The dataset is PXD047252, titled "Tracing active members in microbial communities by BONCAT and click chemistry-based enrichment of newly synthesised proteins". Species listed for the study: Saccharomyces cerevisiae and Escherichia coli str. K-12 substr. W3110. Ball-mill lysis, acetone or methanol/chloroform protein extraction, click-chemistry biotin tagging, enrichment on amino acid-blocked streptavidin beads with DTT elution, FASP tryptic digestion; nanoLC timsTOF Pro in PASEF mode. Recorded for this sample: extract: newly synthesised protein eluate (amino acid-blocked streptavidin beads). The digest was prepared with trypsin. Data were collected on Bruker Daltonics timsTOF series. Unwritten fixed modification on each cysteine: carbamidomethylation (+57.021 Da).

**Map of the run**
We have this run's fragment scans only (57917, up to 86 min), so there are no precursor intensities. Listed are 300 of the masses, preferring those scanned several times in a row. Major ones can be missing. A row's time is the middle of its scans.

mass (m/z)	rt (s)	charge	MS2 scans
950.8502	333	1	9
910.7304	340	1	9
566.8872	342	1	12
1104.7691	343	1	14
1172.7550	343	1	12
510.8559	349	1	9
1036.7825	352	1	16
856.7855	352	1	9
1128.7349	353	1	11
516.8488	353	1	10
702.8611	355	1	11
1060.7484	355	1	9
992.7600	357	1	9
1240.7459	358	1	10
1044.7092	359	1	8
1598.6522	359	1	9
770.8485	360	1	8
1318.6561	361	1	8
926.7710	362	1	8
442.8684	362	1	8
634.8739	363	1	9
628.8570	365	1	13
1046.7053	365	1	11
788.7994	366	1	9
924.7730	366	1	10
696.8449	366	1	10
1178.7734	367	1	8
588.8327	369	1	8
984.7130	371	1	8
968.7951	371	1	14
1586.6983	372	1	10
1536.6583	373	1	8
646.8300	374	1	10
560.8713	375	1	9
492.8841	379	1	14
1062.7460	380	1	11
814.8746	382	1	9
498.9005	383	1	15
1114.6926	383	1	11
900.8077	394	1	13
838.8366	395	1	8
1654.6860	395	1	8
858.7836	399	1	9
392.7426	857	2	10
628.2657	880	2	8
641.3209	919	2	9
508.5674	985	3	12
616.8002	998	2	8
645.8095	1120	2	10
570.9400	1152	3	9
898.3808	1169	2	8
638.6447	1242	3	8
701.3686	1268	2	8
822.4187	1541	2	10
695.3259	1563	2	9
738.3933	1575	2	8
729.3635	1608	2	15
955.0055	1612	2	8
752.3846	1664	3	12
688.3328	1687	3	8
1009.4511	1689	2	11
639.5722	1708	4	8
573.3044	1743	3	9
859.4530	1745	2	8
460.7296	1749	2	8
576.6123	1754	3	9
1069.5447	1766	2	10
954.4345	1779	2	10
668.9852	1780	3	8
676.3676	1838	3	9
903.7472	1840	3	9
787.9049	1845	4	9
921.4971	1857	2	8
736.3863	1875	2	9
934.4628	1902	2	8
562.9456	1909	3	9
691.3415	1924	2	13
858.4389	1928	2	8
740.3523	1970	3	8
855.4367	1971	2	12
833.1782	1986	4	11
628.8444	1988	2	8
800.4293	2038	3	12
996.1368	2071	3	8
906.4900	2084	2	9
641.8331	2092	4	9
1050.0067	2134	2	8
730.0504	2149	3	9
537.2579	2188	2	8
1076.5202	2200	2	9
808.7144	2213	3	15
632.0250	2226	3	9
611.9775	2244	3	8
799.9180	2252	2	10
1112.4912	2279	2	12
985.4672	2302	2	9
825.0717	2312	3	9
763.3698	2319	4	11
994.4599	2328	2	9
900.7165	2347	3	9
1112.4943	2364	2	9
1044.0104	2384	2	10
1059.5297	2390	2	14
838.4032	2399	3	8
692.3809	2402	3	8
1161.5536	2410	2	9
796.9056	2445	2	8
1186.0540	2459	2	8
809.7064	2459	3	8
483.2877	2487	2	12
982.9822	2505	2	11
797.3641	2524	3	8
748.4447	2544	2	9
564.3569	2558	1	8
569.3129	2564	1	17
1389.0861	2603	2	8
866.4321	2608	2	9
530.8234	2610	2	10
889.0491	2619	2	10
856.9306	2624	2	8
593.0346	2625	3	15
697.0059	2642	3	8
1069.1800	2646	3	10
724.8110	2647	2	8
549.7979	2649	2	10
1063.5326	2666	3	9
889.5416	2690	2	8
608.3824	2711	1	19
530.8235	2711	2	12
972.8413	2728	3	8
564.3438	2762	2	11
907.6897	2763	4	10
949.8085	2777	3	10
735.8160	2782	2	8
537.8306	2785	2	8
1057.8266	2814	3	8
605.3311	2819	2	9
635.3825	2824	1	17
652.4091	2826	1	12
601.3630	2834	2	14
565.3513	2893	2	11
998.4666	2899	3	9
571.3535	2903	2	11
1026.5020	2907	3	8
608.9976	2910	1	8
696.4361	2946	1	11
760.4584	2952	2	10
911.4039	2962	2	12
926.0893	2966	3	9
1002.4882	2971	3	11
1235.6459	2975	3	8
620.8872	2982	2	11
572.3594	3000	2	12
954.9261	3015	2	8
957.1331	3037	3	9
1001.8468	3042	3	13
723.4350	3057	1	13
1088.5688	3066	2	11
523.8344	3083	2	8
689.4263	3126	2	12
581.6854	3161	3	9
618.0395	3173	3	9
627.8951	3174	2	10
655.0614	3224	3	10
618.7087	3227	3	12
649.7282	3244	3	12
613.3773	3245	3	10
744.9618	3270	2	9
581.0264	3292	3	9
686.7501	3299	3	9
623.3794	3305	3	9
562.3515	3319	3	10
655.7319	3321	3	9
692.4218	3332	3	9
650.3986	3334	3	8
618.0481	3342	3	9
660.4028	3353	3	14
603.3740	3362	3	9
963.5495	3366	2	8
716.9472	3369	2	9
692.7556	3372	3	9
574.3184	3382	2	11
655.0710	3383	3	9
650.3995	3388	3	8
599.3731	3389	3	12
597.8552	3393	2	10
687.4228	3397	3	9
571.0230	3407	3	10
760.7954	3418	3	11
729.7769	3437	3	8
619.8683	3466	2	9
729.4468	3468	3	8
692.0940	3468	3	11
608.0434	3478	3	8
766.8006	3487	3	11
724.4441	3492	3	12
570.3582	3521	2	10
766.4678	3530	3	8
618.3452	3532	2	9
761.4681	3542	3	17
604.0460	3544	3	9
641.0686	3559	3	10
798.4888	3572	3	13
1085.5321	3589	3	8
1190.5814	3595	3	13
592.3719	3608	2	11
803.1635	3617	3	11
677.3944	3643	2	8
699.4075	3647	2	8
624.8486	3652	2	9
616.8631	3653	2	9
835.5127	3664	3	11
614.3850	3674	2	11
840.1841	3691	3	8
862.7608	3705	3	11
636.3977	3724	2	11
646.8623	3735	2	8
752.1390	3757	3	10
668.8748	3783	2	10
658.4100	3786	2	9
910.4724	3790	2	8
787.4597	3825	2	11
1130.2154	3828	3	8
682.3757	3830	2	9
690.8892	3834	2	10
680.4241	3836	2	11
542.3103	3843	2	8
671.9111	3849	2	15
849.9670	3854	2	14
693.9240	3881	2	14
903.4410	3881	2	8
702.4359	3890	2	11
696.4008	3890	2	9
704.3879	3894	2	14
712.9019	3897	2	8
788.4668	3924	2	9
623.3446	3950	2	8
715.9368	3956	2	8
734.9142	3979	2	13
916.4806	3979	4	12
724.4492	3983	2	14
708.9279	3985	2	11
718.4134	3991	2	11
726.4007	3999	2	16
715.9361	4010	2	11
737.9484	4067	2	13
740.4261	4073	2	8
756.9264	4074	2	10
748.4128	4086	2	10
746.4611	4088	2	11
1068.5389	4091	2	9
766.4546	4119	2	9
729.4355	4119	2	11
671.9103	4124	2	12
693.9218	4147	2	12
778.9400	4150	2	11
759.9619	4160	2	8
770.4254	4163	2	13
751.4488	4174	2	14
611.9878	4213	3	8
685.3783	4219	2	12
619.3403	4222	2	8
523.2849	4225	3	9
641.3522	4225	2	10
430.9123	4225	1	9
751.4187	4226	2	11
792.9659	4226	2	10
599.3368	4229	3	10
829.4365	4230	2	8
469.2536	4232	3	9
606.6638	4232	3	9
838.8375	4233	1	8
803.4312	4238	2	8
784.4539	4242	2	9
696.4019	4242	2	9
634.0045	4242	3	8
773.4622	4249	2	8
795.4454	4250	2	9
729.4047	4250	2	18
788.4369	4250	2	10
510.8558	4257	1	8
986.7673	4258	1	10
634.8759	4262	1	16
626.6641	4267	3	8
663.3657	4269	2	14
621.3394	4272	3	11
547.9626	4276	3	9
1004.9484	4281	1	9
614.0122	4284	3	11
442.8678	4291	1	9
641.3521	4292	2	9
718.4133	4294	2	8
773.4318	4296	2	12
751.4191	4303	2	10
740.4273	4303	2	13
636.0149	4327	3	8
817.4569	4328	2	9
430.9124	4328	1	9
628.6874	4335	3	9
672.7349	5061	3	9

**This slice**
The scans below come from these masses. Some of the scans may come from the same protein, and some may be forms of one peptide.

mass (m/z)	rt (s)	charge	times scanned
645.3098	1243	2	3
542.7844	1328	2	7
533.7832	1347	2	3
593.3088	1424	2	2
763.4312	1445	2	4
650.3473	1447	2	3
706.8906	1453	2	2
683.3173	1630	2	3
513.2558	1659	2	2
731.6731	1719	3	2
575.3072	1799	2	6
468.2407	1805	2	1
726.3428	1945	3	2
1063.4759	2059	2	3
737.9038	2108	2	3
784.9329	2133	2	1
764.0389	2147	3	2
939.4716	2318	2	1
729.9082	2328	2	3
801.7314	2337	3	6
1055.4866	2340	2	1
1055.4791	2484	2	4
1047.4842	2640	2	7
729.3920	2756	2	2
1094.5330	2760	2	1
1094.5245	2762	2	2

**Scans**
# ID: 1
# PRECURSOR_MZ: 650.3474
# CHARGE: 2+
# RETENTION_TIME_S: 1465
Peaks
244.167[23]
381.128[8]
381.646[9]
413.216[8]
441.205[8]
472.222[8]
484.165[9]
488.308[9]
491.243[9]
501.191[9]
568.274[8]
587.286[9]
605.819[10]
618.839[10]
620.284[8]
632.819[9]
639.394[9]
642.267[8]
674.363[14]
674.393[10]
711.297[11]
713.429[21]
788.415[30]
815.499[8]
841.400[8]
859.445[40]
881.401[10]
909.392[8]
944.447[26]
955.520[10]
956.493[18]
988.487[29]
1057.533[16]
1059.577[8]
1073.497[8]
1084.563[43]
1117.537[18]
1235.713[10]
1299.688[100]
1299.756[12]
Interpretation: SKQNEENLLPK
Chance of being right: 99%
From: Uronate isomerase (uxaC, P0A8G3)
Annotation: y(2) 244.167; y(7)-NH3 2+ 413.216; b(4)-NH3 441.205; b(8) 2+ 472.222; b(5) 587.286; y(6) 713.429; y(8) 956.493; y(9) 1084.563; parent 1299.688

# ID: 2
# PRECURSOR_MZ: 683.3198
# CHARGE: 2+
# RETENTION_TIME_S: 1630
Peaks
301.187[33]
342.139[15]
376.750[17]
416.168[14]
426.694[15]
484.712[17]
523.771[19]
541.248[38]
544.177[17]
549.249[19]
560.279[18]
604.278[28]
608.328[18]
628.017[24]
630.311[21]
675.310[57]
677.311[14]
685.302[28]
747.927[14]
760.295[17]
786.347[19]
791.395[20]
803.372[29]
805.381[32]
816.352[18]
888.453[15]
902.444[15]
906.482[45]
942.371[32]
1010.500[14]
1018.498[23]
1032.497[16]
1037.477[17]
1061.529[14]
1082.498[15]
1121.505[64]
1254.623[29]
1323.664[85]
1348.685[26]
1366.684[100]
Interpretation: MIGNFQGEGMPGK
Chance of being right: 85%
Also possible: something unlisted - 15%
From: Uronate isomerase (uxaC, P0A8G3)
Annotation: y(3) 301.187; y(7) 675.310; y(8)-NH3 786.347; y(8) 803.372; y(11) 1121.505

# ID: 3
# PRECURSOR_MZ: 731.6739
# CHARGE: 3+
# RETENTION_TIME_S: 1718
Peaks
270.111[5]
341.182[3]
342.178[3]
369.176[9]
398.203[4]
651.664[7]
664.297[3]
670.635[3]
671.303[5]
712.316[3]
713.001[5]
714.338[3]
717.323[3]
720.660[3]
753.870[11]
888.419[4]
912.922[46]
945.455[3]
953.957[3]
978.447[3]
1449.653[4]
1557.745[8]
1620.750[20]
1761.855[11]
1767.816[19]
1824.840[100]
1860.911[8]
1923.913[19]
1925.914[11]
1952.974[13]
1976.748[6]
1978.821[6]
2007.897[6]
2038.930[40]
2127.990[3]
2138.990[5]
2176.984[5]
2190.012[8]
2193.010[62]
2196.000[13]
Interpretation: GPDVGFDSINDRPM[Oxidation]AEELSK
Chance of being right: 90%
From: Uronate isomerase (uxaC, P0A8G3)
Annotation: b(3) 270.111; a(4) 341.182; b(4) 369.176; b(9) 888.419; y(16) 2+ 912.922; y(17)-NH3 2+ 953.957; y(14) 1620.750; y(15) 1767.816; y(16) 1824.840; y(17) 1923.913; y(18) 2038.930; parent 2193.010

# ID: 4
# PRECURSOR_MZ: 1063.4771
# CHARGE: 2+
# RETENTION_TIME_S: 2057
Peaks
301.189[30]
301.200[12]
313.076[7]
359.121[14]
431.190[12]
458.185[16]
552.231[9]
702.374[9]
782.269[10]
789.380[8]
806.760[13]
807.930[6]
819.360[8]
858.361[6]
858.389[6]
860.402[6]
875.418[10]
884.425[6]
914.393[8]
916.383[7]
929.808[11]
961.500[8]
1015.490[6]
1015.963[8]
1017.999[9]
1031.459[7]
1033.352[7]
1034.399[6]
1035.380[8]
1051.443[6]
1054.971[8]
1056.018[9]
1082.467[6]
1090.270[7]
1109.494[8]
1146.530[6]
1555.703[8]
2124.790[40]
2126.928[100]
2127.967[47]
Interpretation: DNEVLGTM[Oxidation]IGNFQGEGM[Oxidation]PGK
Chance of being right: 90%
From: Uronate isomerase (uxaC, P0A8G3)
Annotation: y(3) 301.189; b(3) 359.121; y(4)-NH3 431.190; b(4) 458.185; y(8) 819.360; b(8)-H2O 858.361; y(17)-H2O 2+ 875.418; y(17) 2+ 884.425; parent-NH3 2+ 1054.971; y(15) 1555.703

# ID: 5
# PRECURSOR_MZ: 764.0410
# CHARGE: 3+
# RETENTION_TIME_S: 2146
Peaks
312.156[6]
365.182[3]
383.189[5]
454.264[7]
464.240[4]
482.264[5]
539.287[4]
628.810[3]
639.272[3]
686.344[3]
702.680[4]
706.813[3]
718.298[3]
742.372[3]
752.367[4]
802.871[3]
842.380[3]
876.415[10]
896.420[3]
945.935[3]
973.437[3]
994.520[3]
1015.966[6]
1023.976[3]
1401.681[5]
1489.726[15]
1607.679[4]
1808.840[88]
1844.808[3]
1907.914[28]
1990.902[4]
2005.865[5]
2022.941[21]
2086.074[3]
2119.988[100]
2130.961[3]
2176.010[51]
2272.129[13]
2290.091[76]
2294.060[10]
Interpretation: LGPDVGFDSINDRPMAEELSK
Chance of being right: 90%
From: Uronate isomerase (uxaC, P0A8G3)
Annotation: internal-PDV 312.156; b(4)-H2O 365.182; b(4) 383.189; a(5) 454.264; b(5) 482.264; b(6) 539.287; b(7) 686.344; b(14) 2+ 742.372; y(14) 2+ 802.871; y(15) 2+ 876.415; y(16)-NH3 2+ 896.420; y(17)-NH3 2+ 945.935; y(13) 1489.726; y(16) 1808.840; y(17) 1907.914; y(18) 2022.941; y(19) 2119.988; parent 2290.091

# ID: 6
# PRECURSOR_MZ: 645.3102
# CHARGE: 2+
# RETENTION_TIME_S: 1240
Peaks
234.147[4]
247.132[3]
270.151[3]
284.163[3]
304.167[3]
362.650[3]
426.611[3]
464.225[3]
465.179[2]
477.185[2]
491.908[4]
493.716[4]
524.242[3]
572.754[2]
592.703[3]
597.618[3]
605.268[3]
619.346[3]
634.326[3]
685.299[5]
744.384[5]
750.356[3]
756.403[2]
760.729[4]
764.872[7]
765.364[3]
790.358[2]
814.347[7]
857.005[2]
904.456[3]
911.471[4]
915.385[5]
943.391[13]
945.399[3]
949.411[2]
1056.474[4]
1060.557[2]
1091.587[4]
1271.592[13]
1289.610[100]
Interpretation: NDRPMAEELSK
Chance of being right: 99%
From: Uronate isomerase (uxaC, P0A8G3)
Annotation: y(2) 234.147; b(6) 685.299; y(7)-NH3 790.358; b(7) 814.347; y(8) 904.456; b(8) 943.391; b(9) 1056.474; y(9) 1060.557; parent 1289.610

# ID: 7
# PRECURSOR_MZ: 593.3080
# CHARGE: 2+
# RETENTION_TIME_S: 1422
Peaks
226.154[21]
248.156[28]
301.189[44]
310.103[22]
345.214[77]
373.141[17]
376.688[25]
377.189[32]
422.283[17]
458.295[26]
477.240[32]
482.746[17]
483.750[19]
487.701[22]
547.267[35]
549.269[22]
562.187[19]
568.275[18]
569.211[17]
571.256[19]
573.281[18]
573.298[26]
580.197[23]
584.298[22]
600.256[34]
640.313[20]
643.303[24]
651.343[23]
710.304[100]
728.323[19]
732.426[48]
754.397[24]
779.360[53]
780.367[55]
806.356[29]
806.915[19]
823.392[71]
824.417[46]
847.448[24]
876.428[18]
Interpretation: QNEENLLPKT
Chance of being right: 55%
Also possible: something unlisted - 45%
From: Uronate isomerase (uxaC, P0A8G3), if the peptide is right
Annotation: y(2) 248.156; y(3) 345.214; y(4) 458.295; parent-H2O 2+ 584.298; b(6)-H2O 710.304; b(6) 728.323; b(7)-H2O 823.392

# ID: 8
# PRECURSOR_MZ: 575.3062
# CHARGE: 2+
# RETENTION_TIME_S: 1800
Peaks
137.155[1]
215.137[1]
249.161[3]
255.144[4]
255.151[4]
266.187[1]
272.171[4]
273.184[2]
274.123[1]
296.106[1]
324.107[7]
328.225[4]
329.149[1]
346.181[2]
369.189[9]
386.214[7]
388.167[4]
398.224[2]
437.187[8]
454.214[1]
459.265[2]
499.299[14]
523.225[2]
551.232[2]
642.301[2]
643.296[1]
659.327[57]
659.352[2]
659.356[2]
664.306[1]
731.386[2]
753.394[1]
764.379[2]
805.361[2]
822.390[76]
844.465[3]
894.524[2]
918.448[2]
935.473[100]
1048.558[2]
Interpretation: TILYCLNPR
Chance of being right: 99%
From: Uronate isomerase (uxaC, P0A8G3)
Annotation: b(2) 215.137; y(2)-NH3 255.144; y(2) 272.171; internal-CL 274.123; b(3) 328.225; y(3)-NH3 369.189; y(3) 386.214; internal-LYC 437.187; y(4) 499.299; y(5)-NH3 642.301; y(5) 659.327; y(6)-NH3 805.361; y(6) 822.390; y(7)-NH3 918.448; y(7) 935.473; y(8) 1048.558

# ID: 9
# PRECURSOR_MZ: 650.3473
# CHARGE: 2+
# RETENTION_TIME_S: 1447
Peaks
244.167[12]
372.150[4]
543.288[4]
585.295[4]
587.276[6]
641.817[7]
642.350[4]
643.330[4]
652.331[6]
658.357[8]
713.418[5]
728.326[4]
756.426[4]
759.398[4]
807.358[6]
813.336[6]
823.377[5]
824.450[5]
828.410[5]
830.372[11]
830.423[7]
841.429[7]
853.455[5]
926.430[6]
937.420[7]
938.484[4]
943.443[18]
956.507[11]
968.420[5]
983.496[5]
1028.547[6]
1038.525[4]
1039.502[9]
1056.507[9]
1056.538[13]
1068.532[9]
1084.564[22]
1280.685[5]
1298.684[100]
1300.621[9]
Same precursor as scan 1 and at about the same time. Shared peaks include scan 1's b(5), y(2), y(6), y(8) and y(9).
Interpretation: SKQNEENLLPK
Chance of being right: 99%
From: Uronate isomerase (uxaC, P0A8G3)
Annotation: y(2) 244.167; internal-QNE 372.150; b(5) 587.276; y(6) 713.418; b(7)-NH3 813.336; y(7)-H2O 824.450; b(7) 830.372; b(8)-NH3 926.430; y(8)-H2O 938.484; b(8) 943.443; y(8) 956.507; b(9)-H2O 1038.525; b(9)-NH3 1039.502; b(9) 1056.538; y(9) 1084.564

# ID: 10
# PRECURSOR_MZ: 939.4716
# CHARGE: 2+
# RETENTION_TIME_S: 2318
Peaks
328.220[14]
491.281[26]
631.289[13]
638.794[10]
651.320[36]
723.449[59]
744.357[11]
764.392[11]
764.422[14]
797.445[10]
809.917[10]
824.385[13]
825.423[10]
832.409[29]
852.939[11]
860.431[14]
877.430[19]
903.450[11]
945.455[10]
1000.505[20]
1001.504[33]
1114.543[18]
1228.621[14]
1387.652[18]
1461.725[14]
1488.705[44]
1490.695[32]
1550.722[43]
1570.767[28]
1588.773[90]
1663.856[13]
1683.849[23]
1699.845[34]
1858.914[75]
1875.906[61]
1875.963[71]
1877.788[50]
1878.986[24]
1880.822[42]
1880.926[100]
Compared with scan 8, this peptide measures about 728.33 Da heavier. The peaks in common include scan 8's b(3). Shifted by that mass: scan 8's y(2) to 1000.505 (y(9) here), y(3) to 1114.543 (y(10) here), y(5) to 1387.652 (y(12) here), y(6) to 1550.722 (y(13) here).
Interpretation: TILYCLNPRDNEVLGT
Chance of being right: 99%
From: Uronate isomerase (uxaC, P0A8G3)
Annotation: b(3) 328.220; b(4) 491.281; b(5) 651.320; b(6) 764.392; y(14) 2+ 832.409; b(7)-H2O 860.431; y(8) 903.450; y(9) 1000.505; y(10) 1114.543; b(10)-H2O 1228.621; y(12) 1387.652; y(13) 1550.722; b(13)-H2O 1570.767; b(13) 1588.773; b(14)-H2O 1683.849

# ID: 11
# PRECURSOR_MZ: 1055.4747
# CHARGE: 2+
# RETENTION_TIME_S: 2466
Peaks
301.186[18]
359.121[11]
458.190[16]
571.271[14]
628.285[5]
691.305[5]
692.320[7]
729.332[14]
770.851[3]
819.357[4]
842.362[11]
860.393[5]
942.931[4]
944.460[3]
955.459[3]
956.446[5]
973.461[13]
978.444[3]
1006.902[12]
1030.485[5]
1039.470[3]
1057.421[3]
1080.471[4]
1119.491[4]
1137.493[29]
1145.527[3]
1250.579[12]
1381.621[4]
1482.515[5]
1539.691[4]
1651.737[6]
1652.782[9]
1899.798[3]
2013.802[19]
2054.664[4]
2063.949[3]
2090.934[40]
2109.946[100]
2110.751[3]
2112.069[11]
Against scan 4, the neutral mass is about 16.00 Da lighter. Recurring here: that scan's b(3), b(4), y(3) and y(8). Shifted by that mass: that scan's y(15) to 1539.691.
Interpretation: DNEVLGTMIGNFQGEGM[Oxidation]PGK
Chance of being right: 99%
From: Uronate isomerase (uxaC, P0A8G3)
Annotation: y(3) 301.186; b(3) 359.121; b(4) 458.190; b(5) 571.271; b(6) 628.285; y(7) 691.305; b(7) 729.332; y(8) 819.357; b(8)-H2O 842.362; b(8) 860.393; b(9)-H2O 955.459; b(9)-NH3 956.446; b(9) 973.461; b(10) 1030.485; y(10) 1080.471; y(11)-H2O 1119.491; y(11) 1137.493; y(12) 1250.579; y(13) 1381.621; y(15) 1539.691; y(16) 1652.782; parent 2109.946

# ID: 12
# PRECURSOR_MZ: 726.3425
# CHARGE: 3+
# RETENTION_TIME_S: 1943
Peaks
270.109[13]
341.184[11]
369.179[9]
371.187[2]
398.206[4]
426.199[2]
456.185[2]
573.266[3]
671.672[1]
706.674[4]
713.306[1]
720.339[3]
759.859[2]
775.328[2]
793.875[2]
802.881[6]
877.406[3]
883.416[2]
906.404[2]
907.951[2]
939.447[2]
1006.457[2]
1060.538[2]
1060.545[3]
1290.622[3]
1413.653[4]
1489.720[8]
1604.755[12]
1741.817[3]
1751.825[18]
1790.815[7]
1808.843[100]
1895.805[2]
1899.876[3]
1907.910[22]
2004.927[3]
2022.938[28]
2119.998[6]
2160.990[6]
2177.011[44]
Against scan 3, the neutral mass is about 15.99 Da lighter. The peaks in common include scan 3's b(3) and b(4). Moved by the same mass: that scan's y(14) to 1604.755, y(15) to 1751.825, y(16) to 1808.843, y(17) to 1907.910, y(18) to 2022.938.
Interpretation: GPDVGFDSINDRPMAEELSK
Chance of being right: 90%
From: Uronate isomerase (uxaC, P0A8G3)
Annotation: b(3) 270.109; a(4) 341.184; b(4) 369.179; a(5) 398.206; b(5) 426.199; b(6) 573.266; parent-H2O 3+ 720.339; b(8) 775.328; y(14)-H2O 2+ 793.875; y(14) 2+ 802.881; y(9) 1060.545; y(13) 1489.720; y(14) 1604.755; y(15) 1751.825; y(16) 1808.843; y(17) 1907.910; y(18)-H2O 2004.927; y(18) 2022.938; y(19) 2119.998; parent 2177.011

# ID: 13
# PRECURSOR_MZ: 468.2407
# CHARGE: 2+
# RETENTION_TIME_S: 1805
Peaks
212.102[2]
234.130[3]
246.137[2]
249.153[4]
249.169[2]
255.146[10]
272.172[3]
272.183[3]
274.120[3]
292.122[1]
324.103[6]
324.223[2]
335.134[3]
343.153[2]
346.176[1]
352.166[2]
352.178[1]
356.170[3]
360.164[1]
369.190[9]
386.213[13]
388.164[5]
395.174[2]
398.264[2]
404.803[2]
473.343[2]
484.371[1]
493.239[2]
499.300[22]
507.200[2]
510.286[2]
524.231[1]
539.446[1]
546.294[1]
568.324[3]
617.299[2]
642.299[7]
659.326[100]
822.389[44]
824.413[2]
Against scan 8, this peptide measures about 214.13 Da lighter. The peaks in common include that scan's y(2), y(3), y(4), y(5) and y(6).
Interpretation: LYCLNPR
Chance of being right: 99%
From: Uronate isomerase (uxaC, P0A8G3)
Annotation: internal-NP 212.102; y(2)-NH3 255.146; y(2) 272.172; internal-CL 274.120; y(3)-NH3 369.190; y(3) 386.213; internal-CLN 388.164; y(4) 499.300; y(5)-NH3 642.299; y(5) 659.326; y(6) 822.389

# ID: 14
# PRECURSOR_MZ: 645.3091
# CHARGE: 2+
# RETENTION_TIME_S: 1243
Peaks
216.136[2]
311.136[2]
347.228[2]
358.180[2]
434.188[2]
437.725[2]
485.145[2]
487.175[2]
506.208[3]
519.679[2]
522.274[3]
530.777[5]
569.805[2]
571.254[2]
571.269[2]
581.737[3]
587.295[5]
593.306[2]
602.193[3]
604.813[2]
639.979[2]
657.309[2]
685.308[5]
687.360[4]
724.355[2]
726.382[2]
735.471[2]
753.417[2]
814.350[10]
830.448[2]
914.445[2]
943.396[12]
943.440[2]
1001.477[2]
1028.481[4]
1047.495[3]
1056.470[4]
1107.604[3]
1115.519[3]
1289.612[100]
The same precursor as scan 6 and at about the same time. The peaks in common include scan 6's b(6), b(7), b(8) and b(9).
Interpretation: NDRPMAEELSK
Chance of being right: 99%
From: Uronate isomerase (uxaC, P0A8G3)
Annotation: y(2)-H2O 216.136; y(3) 347.228; a(3) 358.180; y(9) 2+ 530.777; y(5)-H2O 587.295; a(6) 657.309; b(6) 685.308; b(7) 814.350; b(8) 943.396; a(9) 1028.481; b(9) 1056.470; parent 1289.612

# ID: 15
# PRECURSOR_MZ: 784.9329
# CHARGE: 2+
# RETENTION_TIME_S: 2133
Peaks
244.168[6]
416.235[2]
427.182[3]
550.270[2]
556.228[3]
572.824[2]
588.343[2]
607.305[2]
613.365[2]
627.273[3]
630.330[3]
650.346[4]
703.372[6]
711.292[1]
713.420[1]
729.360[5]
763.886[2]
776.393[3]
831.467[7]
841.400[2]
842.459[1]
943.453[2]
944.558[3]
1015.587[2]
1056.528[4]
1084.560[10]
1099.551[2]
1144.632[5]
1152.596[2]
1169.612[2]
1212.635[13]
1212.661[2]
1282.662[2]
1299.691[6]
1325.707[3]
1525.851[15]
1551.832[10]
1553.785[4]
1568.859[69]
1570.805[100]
Against scan 1, this peptide measures about 269.17 Da heavier. Shared peaks include that scan's y(2), y(6) and y(9).
Interpretation: [Carbamyl]-LLSKQNEENLLPK
Chance of being right: 85%
Also possible: something unlisted - 15%
From: Uronate isomerase (uxaC, P0A8G3)
Annotation: y(2) 244.168; b(9) 2+ 550.270; b(5) 613.365; y(11) 2+ 650.346; b(12)-NH3 2+ 703.372; y(6) 713.420; y(7) 842.459; y(9) 1084.560; b(9) 1099.551; b(10) 1212.635; y(10) 1212.661; y(11)-NH3 1282.662; y(11) 1299.691; b(11) 1325.707; parent 1568.859

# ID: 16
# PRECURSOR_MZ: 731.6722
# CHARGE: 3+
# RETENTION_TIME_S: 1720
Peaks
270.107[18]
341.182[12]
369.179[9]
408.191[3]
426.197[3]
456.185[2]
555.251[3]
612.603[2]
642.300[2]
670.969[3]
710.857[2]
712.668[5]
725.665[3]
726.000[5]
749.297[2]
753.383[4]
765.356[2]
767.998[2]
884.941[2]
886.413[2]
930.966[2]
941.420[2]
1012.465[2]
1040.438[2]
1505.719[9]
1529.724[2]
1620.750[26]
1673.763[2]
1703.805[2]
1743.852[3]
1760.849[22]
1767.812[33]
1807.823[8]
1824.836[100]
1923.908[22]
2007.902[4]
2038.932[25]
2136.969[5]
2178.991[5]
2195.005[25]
The same precursor as scan 3 and at about the same time. Shared peaks include scan 3's b(3), b(4), y(14), y(15), y(16), y(17) and y(18).
Interpretation: GPDVGFDSINDRPM[Oxidation]AEELSK
Chance of being right: 90%
From: Uronate isomerase (uxaC, P0A8G3)
Annotation: b(3) 270.107; a(4) 341.182; b(4) 369.179; b(5)-H2O 408.191; b(5) 426.197; b(6)-H2O 555.251; y(19) 3+ 712.668; parent-H2O 3+ 725.665; parent-NH3 3+ 726.000; y(13) 1505.719; y(14) 1620.750; y(16)-CH4SO 1760.849; y(15) 1767.812; y(16)-NH3 1807.823; y(16) 1824.836; y(17) 1923.908; y(18) 2038.932

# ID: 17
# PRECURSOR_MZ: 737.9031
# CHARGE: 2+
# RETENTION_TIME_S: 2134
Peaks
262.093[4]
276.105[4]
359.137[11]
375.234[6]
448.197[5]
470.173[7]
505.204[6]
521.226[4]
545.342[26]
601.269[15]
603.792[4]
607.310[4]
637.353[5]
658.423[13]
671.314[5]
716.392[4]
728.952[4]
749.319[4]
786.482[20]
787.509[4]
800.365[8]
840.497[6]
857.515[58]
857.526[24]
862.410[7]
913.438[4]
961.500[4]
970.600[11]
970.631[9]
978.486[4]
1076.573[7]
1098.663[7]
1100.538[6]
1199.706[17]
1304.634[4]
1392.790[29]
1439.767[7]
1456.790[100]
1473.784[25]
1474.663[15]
Interpretation: QM[Oxidation]TQLAQLGLLSR
Chance of being right: 99%
From: Uronate isomerase (uxaC, P0A8G3)
Annotation: b(2) 276.105; b(3)-H2O 359.137; y(3) 375.234; b(4) 505.204; y(5) 545.342; b(5)-NH3 601.269; y(6) 658.423; b(6)-H2O 671.314; y(7) 786.482; b(7)-NH3 800.365; y(8)-NH3 840.497; y(8) 857.515; b(8)-NH3 913.438; y(9) 970.600; y(10) 1098.663; y(11) 1199.706

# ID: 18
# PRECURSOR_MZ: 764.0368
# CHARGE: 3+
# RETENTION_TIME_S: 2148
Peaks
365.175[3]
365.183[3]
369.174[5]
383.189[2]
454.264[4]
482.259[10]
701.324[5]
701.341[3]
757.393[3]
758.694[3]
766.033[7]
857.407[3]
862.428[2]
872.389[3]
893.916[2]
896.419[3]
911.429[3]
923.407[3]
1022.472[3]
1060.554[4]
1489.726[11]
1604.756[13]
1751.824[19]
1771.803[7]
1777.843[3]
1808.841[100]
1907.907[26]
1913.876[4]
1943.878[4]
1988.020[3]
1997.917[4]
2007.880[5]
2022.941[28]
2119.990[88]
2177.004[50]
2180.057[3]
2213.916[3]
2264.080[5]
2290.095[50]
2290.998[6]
The same precursor as scan 5 and at about the same time. Recurring here: scan 5's b(4), b(5), y(13), y(16), y(17), y(18) and y(19).
Interpretation: LGPDVGFDSINDRPMAEELSK
Chance of being right: 99%
From: Uronate isomerase (uxaC, P0A8G3)
Annotation: b(4)-H2O 365.183; internal-GPDV 369.174; b(4) 383.189; a(5) 454.264; b(5) 482.259; y(16)-NH3 2+ 896.419; y(9) 1060.554; y(13) 1489.726; y(14) 1604.756; y(15) 1751.824; y(16) 1808.841; y(17) 1907.907; b(18) 1943.878; y(18) 2022.941; y(19) 2119.990; y(20) 2177.004; parent 2290.095

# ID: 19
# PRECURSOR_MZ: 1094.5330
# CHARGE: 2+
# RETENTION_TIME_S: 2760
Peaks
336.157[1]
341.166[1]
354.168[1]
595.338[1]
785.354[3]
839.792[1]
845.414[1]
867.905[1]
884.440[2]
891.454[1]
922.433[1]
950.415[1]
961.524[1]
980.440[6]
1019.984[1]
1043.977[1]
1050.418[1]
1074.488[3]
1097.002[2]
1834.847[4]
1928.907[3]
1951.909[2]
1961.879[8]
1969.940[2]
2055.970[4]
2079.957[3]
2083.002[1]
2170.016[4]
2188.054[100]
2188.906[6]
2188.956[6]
Interpretation: LLGPDVGFDSINDRPMAEEL
Chance of being right: 60%
Also possible: something unlisted - 40%
From: Uronate isomerase (uxaC, P0A8G3), if the peptide is right
Annotation: b(6) 595.338; y(7) 845.414; b(19)-H2O 2+ 1019.984; y(9) 1074.488; y(18) 1961.879; parent 2188.054

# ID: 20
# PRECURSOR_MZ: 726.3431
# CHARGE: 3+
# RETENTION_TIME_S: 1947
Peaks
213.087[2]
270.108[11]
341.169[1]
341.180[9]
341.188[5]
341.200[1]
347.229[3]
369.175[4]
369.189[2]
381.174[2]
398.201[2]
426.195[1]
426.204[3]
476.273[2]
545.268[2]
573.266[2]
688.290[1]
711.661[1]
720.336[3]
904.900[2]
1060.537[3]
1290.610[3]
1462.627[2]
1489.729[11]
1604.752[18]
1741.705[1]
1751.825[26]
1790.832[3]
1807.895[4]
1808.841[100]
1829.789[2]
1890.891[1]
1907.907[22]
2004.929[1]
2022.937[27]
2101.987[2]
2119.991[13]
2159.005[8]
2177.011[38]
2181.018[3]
The same precursor as scan 12 and at about the same time. Shared peaks include that scan's y(9), y(13), y(14), y(15), y(16), y(17), y(18) and y(19).
Interpretation: GPDVGFDSINDRPMAEELSK
Chance of being right: 99%
From: Uronate isomerase (uxaC, P0A8G3)
Annotation: internal-PD 213.087; b(3) 270.108; a(4) 341.180; y(3) 347.229; b(4) 369.175; internal-DRP 369.189; a(5) 398.201; b(5) 426.195; y(4) 476.273; a(6) 545.268; b(6) 573.266; b(7) 688.290; parent-H2O 3+ 720.336; y(9) 1060.537; y(13) 1489.729; y(14) 1604.752; y(15) 1751.825; y(16)-H2O 1790.832; y(16) 1808.841; y(17)-NH3 1890.891; y(17) 1907.907; y(18)-H2O 2004.929; y(18) 2022.937; y(19)-H2O 2101.987; y(19) 2119.991; parent 2177.011

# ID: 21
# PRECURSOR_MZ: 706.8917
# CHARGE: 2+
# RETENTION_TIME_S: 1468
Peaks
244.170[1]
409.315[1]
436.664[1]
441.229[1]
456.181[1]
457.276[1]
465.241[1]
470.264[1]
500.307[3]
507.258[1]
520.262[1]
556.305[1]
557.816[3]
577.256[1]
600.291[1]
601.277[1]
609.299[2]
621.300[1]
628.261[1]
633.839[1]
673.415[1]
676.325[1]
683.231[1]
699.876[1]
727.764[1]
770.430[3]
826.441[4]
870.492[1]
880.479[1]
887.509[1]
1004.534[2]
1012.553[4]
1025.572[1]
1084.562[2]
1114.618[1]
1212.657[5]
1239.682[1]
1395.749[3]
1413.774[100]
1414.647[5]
Compared with scan 15, this peptide measures about 156.08 Da lighter. Shared peaks include that scan's y(9) and y(10). Moved by the same mass: scan 15's b(5) to 457.276 (b(4) here).
Interpretation: LSKQNEENLLPK
Chance of being right: 85%
Also possible: something unlisted - 15%
From: Uronate isomerase (uxaC, P0A8G3)
Annotation: b(4) 457.276; b(11) 2+ 633.839; y(9) 1084.562; y(10) 1212.657

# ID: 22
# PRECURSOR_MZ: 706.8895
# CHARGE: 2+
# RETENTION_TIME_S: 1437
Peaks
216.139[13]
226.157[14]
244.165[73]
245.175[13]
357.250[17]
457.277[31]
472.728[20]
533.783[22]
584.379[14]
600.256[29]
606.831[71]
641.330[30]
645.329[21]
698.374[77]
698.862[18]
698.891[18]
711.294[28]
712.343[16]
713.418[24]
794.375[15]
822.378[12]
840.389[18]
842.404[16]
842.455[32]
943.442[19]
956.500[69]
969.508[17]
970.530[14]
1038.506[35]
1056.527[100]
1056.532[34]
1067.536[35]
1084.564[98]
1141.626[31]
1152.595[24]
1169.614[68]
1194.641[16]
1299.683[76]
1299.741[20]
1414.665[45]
Relative to scan 1, this peptide measures about 113.08 Da heavier. The peaks in common include that scan's y(2), y(6), y(8) and y(9).
Interpretation: LSKQNEENLLPK
Chance of being right: 99%
From: Uronate isomerase (uxaC, P0A8G3)
Annotation: y(2) 244.165; y(3) 357.250; b(4) 457.277; y(9)-H2O 2+ 533.783; y(5) 584.379; y(10) 2+ 606.831; parent-NH3 2+ 698.374; y(6) 713.418; y(7) 842.455; b(8) 943.442; y(8) 956.500; b(9)-H2O 1038.506; b(9) 1056.532; y(9)-NH3 1067.536; y(9) 1084.564; a(10) 1141.626; b(10)-NH3 1152.595; b(10) 1169.614; y(10)-H2O 1194.641; y(11) 1299.683

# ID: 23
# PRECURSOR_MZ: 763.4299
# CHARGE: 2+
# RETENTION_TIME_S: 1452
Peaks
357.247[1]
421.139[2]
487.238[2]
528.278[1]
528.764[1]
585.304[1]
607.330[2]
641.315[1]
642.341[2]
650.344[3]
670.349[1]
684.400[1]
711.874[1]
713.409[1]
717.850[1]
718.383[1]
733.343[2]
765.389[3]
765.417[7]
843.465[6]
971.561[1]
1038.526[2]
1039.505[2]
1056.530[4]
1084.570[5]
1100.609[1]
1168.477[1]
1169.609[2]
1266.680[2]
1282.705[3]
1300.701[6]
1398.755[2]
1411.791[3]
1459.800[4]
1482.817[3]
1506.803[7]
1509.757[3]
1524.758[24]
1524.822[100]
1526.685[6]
Compared with scan 15, this peptide measures about 43.01 Da lighter. Recurring here: scan 15's y(6), y(9) and y(11) 2+. Shifted by that mass, divided by the ion's charge: scan 15's b(9) to 1056.530, b(9) 2+ to 528.764, b(10) to 1169.609, b(11) to 1282.705.
Interpretation: LLSKQNEENLLPK
Chance of being right: 90%
From: Uronate isomerase (uxaC, P0A8G3)
Annotation: y(3) 357.247; b(9) 2+ 528.764; b(10) 2+ 585.304; y(11) 2+ 650.344; b(6) 684.400; y(6) 713.409; b(9)-H2O 1038.526; b(9)-NH3 1039.505; b(9) 1056.530; y(9) 1084.570; b(10) 1169.609; b(11) 1282.705

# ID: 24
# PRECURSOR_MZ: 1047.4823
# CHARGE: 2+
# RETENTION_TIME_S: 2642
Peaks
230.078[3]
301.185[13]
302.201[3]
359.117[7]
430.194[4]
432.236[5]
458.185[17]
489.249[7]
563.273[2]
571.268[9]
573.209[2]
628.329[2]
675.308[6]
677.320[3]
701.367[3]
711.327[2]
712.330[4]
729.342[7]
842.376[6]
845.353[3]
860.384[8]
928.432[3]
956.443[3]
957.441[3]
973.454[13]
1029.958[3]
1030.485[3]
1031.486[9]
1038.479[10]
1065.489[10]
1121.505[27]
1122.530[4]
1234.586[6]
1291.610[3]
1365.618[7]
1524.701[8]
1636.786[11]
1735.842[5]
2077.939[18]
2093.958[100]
Compared with scan 11, this peptide measures about 15.98 Da lighter. The peaks in common include that scan's b(3), b(4), b(5), b(7), b(8), b(9), b(10) and y(3). Moved by the same mass: that scan's y(7) to 675.308, y(11) to 1121.505, y(12) to 1234.586, y(13) to 1365.618, y(16) to 1636.786.
Interpretation: DNEVLGTMIGNFQGEGMPGK
Chance of being right: 99%
From: Uronate isomerase (uxaC, P0A8G3)
Annotation: b(2) 230.078; y(3) 301.185; b(3) 359.117; a(4) 430.194; y(4) 432.236; b(4) 458.185; y(5) 489.249; b(5) 571.268; y(7) 675.308; b(7)-H2O 711.327; b(7) 729.342; b(8)-H2O 842.376; b(8) 860.384; b(9)-NH3 956.443; b(9)-NH3 13C 957.441; b(9) 973.454; b(10) 1030.485; parent-H2O 2+ 1038.479; y(11) 1121.505; y(12) 1234.586; b(12) 1291.610; y(13) 1365.618; y(16) 1636.786; y(17) 1735.842; parent 2093.958

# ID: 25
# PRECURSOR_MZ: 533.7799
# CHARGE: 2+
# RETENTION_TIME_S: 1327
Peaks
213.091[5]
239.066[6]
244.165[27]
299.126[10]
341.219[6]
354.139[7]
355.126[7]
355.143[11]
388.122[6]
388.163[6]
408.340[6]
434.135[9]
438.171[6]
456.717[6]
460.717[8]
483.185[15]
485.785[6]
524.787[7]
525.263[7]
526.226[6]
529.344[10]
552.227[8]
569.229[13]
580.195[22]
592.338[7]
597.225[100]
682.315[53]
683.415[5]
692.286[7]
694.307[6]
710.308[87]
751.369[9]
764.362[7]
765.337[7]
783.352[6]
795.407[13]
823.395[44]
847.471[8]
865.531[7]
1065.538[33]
Relative to scan 9, this peptide measures about 233.13 Da lighter. The peaks in common include that scan's y(2). Shifted by that mass: scan 9's b(7) to 597.225 (b(5) here), b(8) to 710.308 (b(6) here), b(9) to 823.395 (b(7) here).
Interpretation: QNEE[Dehydrated]NLLPK
Chance of being right: 60%
Also possible: QNE[Dehydrated]ENLLPK - 10%; something unlisted - 30%
From: Uronate isomerase (uxaC, P0A8G3), if the peptide is right
Annotation, taking the likeliest candidate: y(2) 244.165; internal-NLL 341.219; b(3)-H2O 354.139; b(3)-NH3 355.126; b(4) 483.185; parent-NH3 2+ 525.263; a(5) 569.229; b(5)-NH3 580.195; b(5) 597.225; a(6) 682.315; b(6) 710.308; b(7) 823.395

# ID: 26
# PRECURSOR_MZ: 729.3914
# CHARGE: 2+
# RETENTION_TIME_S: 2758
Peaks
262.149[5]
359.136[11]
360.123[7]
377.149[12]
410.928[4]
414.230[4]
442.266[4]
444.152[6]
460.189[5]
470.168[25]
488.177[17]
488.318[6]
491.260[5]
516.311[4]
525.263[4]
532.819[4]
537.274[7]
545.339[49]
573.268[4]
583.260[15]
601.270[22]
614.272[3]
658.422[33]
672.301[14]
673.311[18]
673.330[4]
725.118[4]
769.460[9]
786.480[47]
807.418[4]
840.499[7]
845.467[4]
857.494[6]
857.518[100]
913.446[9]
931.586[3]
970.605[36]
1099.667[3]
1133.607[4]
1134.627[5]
Relative to scan 17, the neutral mass is about 17.02 Da lighter. Recurring here: scan 17's y(5), y(6), y(7), y(8) and y(9). Moved by the same mass: that scan's b(4) to 488.177.
Interpretation: [Gln->pyro-Glu]-QM[Oxidation]TQLAQLGLLSR
Chance of being right: 99%
From: Uronate isomerase (uxaC, P0A8G3)
Annotation: y(2) 262.149; internal-M[Oxidation]TQ-H2O 359.136; b(3) 360.123; internal-M[Oxidation]TQ 377.149; b(4)-H2O 470.168; b(4) 488.177; y(4) 488.318; y(5) 545.339; a(5) 573.268; b(5)-H2O 583.260; b(5) 601.270; y(6) 658.422; b(6) 672.301; y(7)-NH3 769.460; y(7) 786.480; y(8)-NH3 840.499; y(8) 857.518; b(8) 913.446; y(9) 970.605

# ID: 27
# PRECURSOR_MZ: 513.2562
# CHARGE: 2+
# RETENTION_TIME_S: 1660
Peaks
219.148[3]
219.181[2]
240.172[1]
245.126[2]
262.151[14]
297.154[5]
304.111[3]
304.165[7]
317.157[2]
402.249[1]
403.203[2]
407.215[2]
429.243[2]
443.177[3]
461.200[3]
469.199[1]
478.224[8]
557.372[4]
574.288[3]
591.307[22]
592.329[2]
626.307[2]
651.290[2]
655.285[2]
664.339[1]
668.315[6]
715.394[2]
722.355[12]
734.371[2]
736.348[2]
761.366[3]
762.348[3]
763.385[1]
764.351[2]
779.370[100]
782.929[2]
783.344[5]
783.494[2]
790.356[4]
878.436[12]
Interpretation: FVGMLTDSR
Chance of being right: 99%
From: Uronate isomerase (uxaC, P0A8G3)
Annotation: a(2) 219.148; y(2)-NH3 245.126; y(2) 262.151; internal-TDS 304.111; b(3) 304.165; internal-GMLT 403.203; y(4)-NH3 461.200; y(4) 478.224; y(5)-NH3 574.288; y(5) 591.307; y(6) 722.355; y(7)-H2O 761.366; y(7)-NH3 762.348; b(7) 764.351; y(7) 779.370; y(8) 878.436

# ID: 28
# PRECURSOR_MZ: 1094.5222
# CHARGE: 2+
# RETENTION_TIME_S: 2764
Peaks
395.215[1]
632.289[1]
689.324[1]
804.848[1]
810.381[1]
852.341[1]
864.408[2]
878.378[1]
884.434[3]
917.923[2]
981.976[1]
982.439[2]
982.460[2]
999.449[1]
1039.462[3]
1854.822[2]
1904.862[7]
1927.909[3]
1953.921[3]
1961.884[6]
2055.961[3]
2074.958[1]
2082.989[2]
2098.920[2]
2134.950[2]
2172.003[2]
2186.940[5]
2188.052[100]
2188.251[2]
Interpretation: LLGPDVGFDSINDRPMAEEL
Chance of being right: 90%
From: Uronate isomerase (uxaC, P0A8G3)
Annotation: y(6) 689.324; b(16) 2+ 864.408; y(17) 1904.862; b(18) 1927.909; y(18) 1961.884; y(19) 2074.958; parent 2188.052

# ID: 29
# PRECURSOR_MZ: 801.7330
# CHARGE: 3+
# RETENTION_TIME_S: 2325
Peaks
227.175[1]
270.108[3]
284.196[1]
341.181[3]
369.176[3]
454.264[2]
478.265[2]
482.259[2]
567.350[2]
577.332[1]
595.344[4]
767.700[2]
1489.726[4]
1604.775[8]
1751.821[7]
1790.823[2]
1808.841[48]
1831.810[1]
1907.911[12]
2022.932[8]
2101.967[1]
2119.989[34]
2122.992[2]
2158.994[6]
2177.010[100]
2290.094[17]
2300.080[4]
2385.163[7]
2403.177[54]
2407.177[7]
Relative to scan 5, the neutral mass is about 113.08 Da heavier. The peaks in common include scan 5's y(13), y(16), y(17), y(18) and y(19). Moved by the same mass: scan 5's b(5) to 595.344 (b(6) here).
Interpretation: LLGPDVGFDSINDRPMAEELSK
Chance of being right: 90%
From: Uronate isomerase (uxaC, P0A8G3)
Annotation: b(2) 227.175; internal-GPD 270.108; b(3) 284.196; internal-GPDV 369.176; b(5)-H2O 478.265; a(6) 567.350; b(6)-H2O 577.332; b(6) 595.344; y(13) 1489.726; y(15) 1751.821; y(16)-H2O 1790.823; y(16) 1808.841; y(17) 1907.911; y(18) 2022.932; y(19)-H2O 2101.967; y(19) 2119.989; y(20)-H2O 2158.994; y(20) 2177.010; y(21) 2290.094; parent 2403.177

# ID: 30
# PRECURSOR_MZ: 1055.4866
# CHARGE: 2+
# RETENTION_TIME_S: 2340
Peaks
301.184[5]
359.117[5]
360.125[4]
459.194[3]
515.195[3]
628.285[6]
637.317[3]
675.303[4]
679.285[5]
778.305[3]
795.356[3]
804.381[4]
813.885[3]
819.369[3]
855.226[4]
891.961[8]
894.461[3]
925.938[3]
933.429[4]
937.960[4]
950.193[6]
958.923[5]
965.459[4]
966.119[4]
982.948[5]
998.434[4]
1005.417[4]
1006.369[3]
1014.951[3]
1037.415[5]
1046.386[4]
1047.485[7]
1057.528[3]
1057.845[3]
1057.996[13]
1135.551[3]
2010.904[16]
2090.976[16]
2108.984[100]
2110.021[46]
Interpretation: DNEVLGTM[Oxidation]IGNFQGEGMPGK
Chance of being right: 40%
Also possible: DNEVLGTMIGNFQGEGM[Oxidation]PGK - 20%; something unlisted - 40%
From: Uronate isomerase (uxaC, P0A8G3), if the peptide is right
Annotation, taking the likeliest candidate: y(3) 301.184; b(3) 359.117; b(6) 628.285; y(7) 675.303; y(9)-NH3 933.429

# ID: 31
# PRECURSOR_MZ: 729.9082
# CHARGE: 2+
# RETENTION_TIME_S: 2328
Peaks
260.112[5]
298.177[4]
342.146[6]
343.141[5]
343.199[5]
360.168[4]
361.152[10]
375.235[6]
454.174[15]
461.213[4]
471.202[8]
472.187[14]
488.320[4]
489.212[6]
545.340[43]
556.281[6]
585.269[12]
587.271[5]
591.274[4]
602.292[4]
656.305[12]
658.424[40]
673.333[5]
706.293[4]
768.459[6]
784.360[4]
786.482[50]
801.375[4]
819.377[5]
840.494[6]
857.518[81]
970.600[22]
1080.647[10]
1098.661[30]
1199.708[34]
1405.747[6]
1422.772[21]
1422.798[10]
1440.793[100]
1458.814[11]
Against scan 17, this peptide measures about 15.99 Da lighter. The peaks in common include scan 17's y(3), y(5), y(6), y(7), y(8), y(9), y(10) and y(11). Moved by the same mass: scan 17's b(4) to 489.212.
Interpretation: QMTQLAQLGLLSR
Chance of being right: 99%
From: Uronate isomerase (uxaC, P0A8G3)
Annotation: b(3)-H2O 343.141; internal-TQL 343.199; b(3) 361.152; y(3) 375.235; a(4) 461.213; b(4)-H2O 471.202; b(4)-NH3 472.187; y(4) 488.320; b(4) 489.212; y(5) 545.340; b(5)-NH3 585.269; b(5) 602.292; b(6)-NH3 656.305; y(6) 658.424; b(6) 673.333; b(7)-NH3 784.360; y(7) 786.482; y(8)-NH3 840.494; y(8) 857.518; y(9) 970.600; y(10)-H2O 1080.647; y(10) 1098.661; y(11) 1199.708; parent 1458.814

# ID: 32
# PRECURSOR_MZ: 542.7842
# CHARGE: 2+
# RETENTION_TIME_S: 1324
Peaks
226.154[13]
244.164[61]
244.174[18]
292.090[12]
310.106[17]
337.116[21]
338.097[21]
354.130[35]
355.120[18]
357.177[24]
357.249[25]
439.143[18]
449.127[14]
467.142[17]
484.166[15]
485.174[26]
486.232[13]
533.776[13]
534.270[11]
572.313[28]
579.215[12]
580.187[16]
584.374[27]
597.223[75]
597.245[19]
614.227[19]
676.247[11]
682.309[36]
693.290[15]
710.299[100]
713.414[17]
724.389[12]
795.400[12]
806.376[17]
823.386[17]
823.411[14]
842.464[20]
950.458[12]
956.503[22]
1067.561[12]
Relative to scan 9, the neutral mass is about 215.13 Da lighter. Recurring here: that scan's y(2), y(6) and y(8).
Interpretation: QNEENLLPK
Chance of being right: 99%
From: Uronate isomerase (uxaC, P0A8G3)
Annotation: y(2)-H2O 226.154; y(2) 244.164; b(3)-NH3 355.120; internal-ENL 357.177; y(3) 357.249; b(4)-NH3 484.166; parent-H2O 2+ 533.776; parent-NH3 2+ 534.270; y(5) 584.374; b(5)-H2O 597.223; b(6)-H2O 710.299; y(6) 713.414; b(7)-H2O 823.386; y(7) 842.464; y(8) 956.503

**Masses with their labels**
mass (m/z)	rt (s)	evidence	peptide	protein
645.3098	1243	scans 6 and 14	NDRPMAEELSK	uxaC
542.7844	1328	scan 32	QNEENLLPK	uxaC
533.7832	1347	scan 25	QNEE[Dehydrated]NLLPK (uncertain)	uxaC, if the peptide is right
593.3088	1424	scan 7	QNEENLLPKT (uncertain)	uxaC, if the peptide is right
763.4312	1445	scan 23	LLSKQNEENLLPK	uxaC
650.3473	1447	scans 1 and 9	SKQNEENLLPK	uxaC
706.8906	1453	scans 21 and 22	LSKQNEENLLPK	uxaC
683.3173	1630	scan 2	MIGNFQGEGMPGK	uxaC
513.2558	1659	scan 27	FVGMLTDSR	uxaC
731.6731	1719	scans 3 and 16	GPDVGFDSINDRPM[Oxidation]AEELSK	uxaC
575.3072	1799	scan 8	TILYCLNPR	uxaC
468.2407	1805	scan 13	LYCLNPR	uxaC
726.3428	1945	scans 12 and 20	GPDVGFDSINDRPMAEELSK	uxaC
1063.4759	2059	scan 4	DNEVLGTM[Oxidation]IGNFQGEGM[Oxidation]PGK	uxaC
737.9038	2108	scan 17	QM[Oxidation]TQLAQLGLLSR	uxaC
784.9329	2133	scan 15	[Carbamyl]-LLSKQNEENLLPK	uxaC
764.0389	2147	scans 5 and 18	LGPDVGFDSINDRPMAEELSK	uxaC
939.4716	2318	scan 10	TILYCLNPRDNEVLGT	uxaC
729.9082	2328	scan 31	QMTQLAQLGLLSR	uxaC
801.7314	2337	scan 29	LLGPDVGFDSINDRPMAEELSK	uxaC
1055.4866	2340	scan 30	DNEVLGTM[Oxidation]IGNFQGEGMPGK (only a guess)	uxaC, if the peptide is right
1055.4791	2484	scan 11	DNEVLGTMIGNFQGEGM[Oxidation]PGK	uxaC
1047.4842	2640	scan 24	DNEVLGTMIGNFQGEGMPGK	uxaC
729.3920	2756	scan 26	[Gln->pyro-Glu]-QM[Oxidation]TQLAQLGLLSR	uxaC
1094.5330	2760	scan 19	LLGPDVGFDSINDRPMAEEL (uncertain)	uxaC, if the peptide is right
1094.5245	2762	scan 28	LLGPDVGFDSINDRPMAEEL	uxaC

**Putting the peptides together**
- Scans 1, 2, 3, 4, 5, 6, 8, 9, 10, 11, 12, 13, 14, 15, 16, 17, 18, 20, 21, 22, 23, 24, 26, 27, 28, 29, 31 and 32: 16 peptides of Uronate isomerase (uxaC, P0A8G3). These scans cover residues 311-374 and 393-414 of its 470 residues. Scans 7, 19, 25 and 30 may belong here too.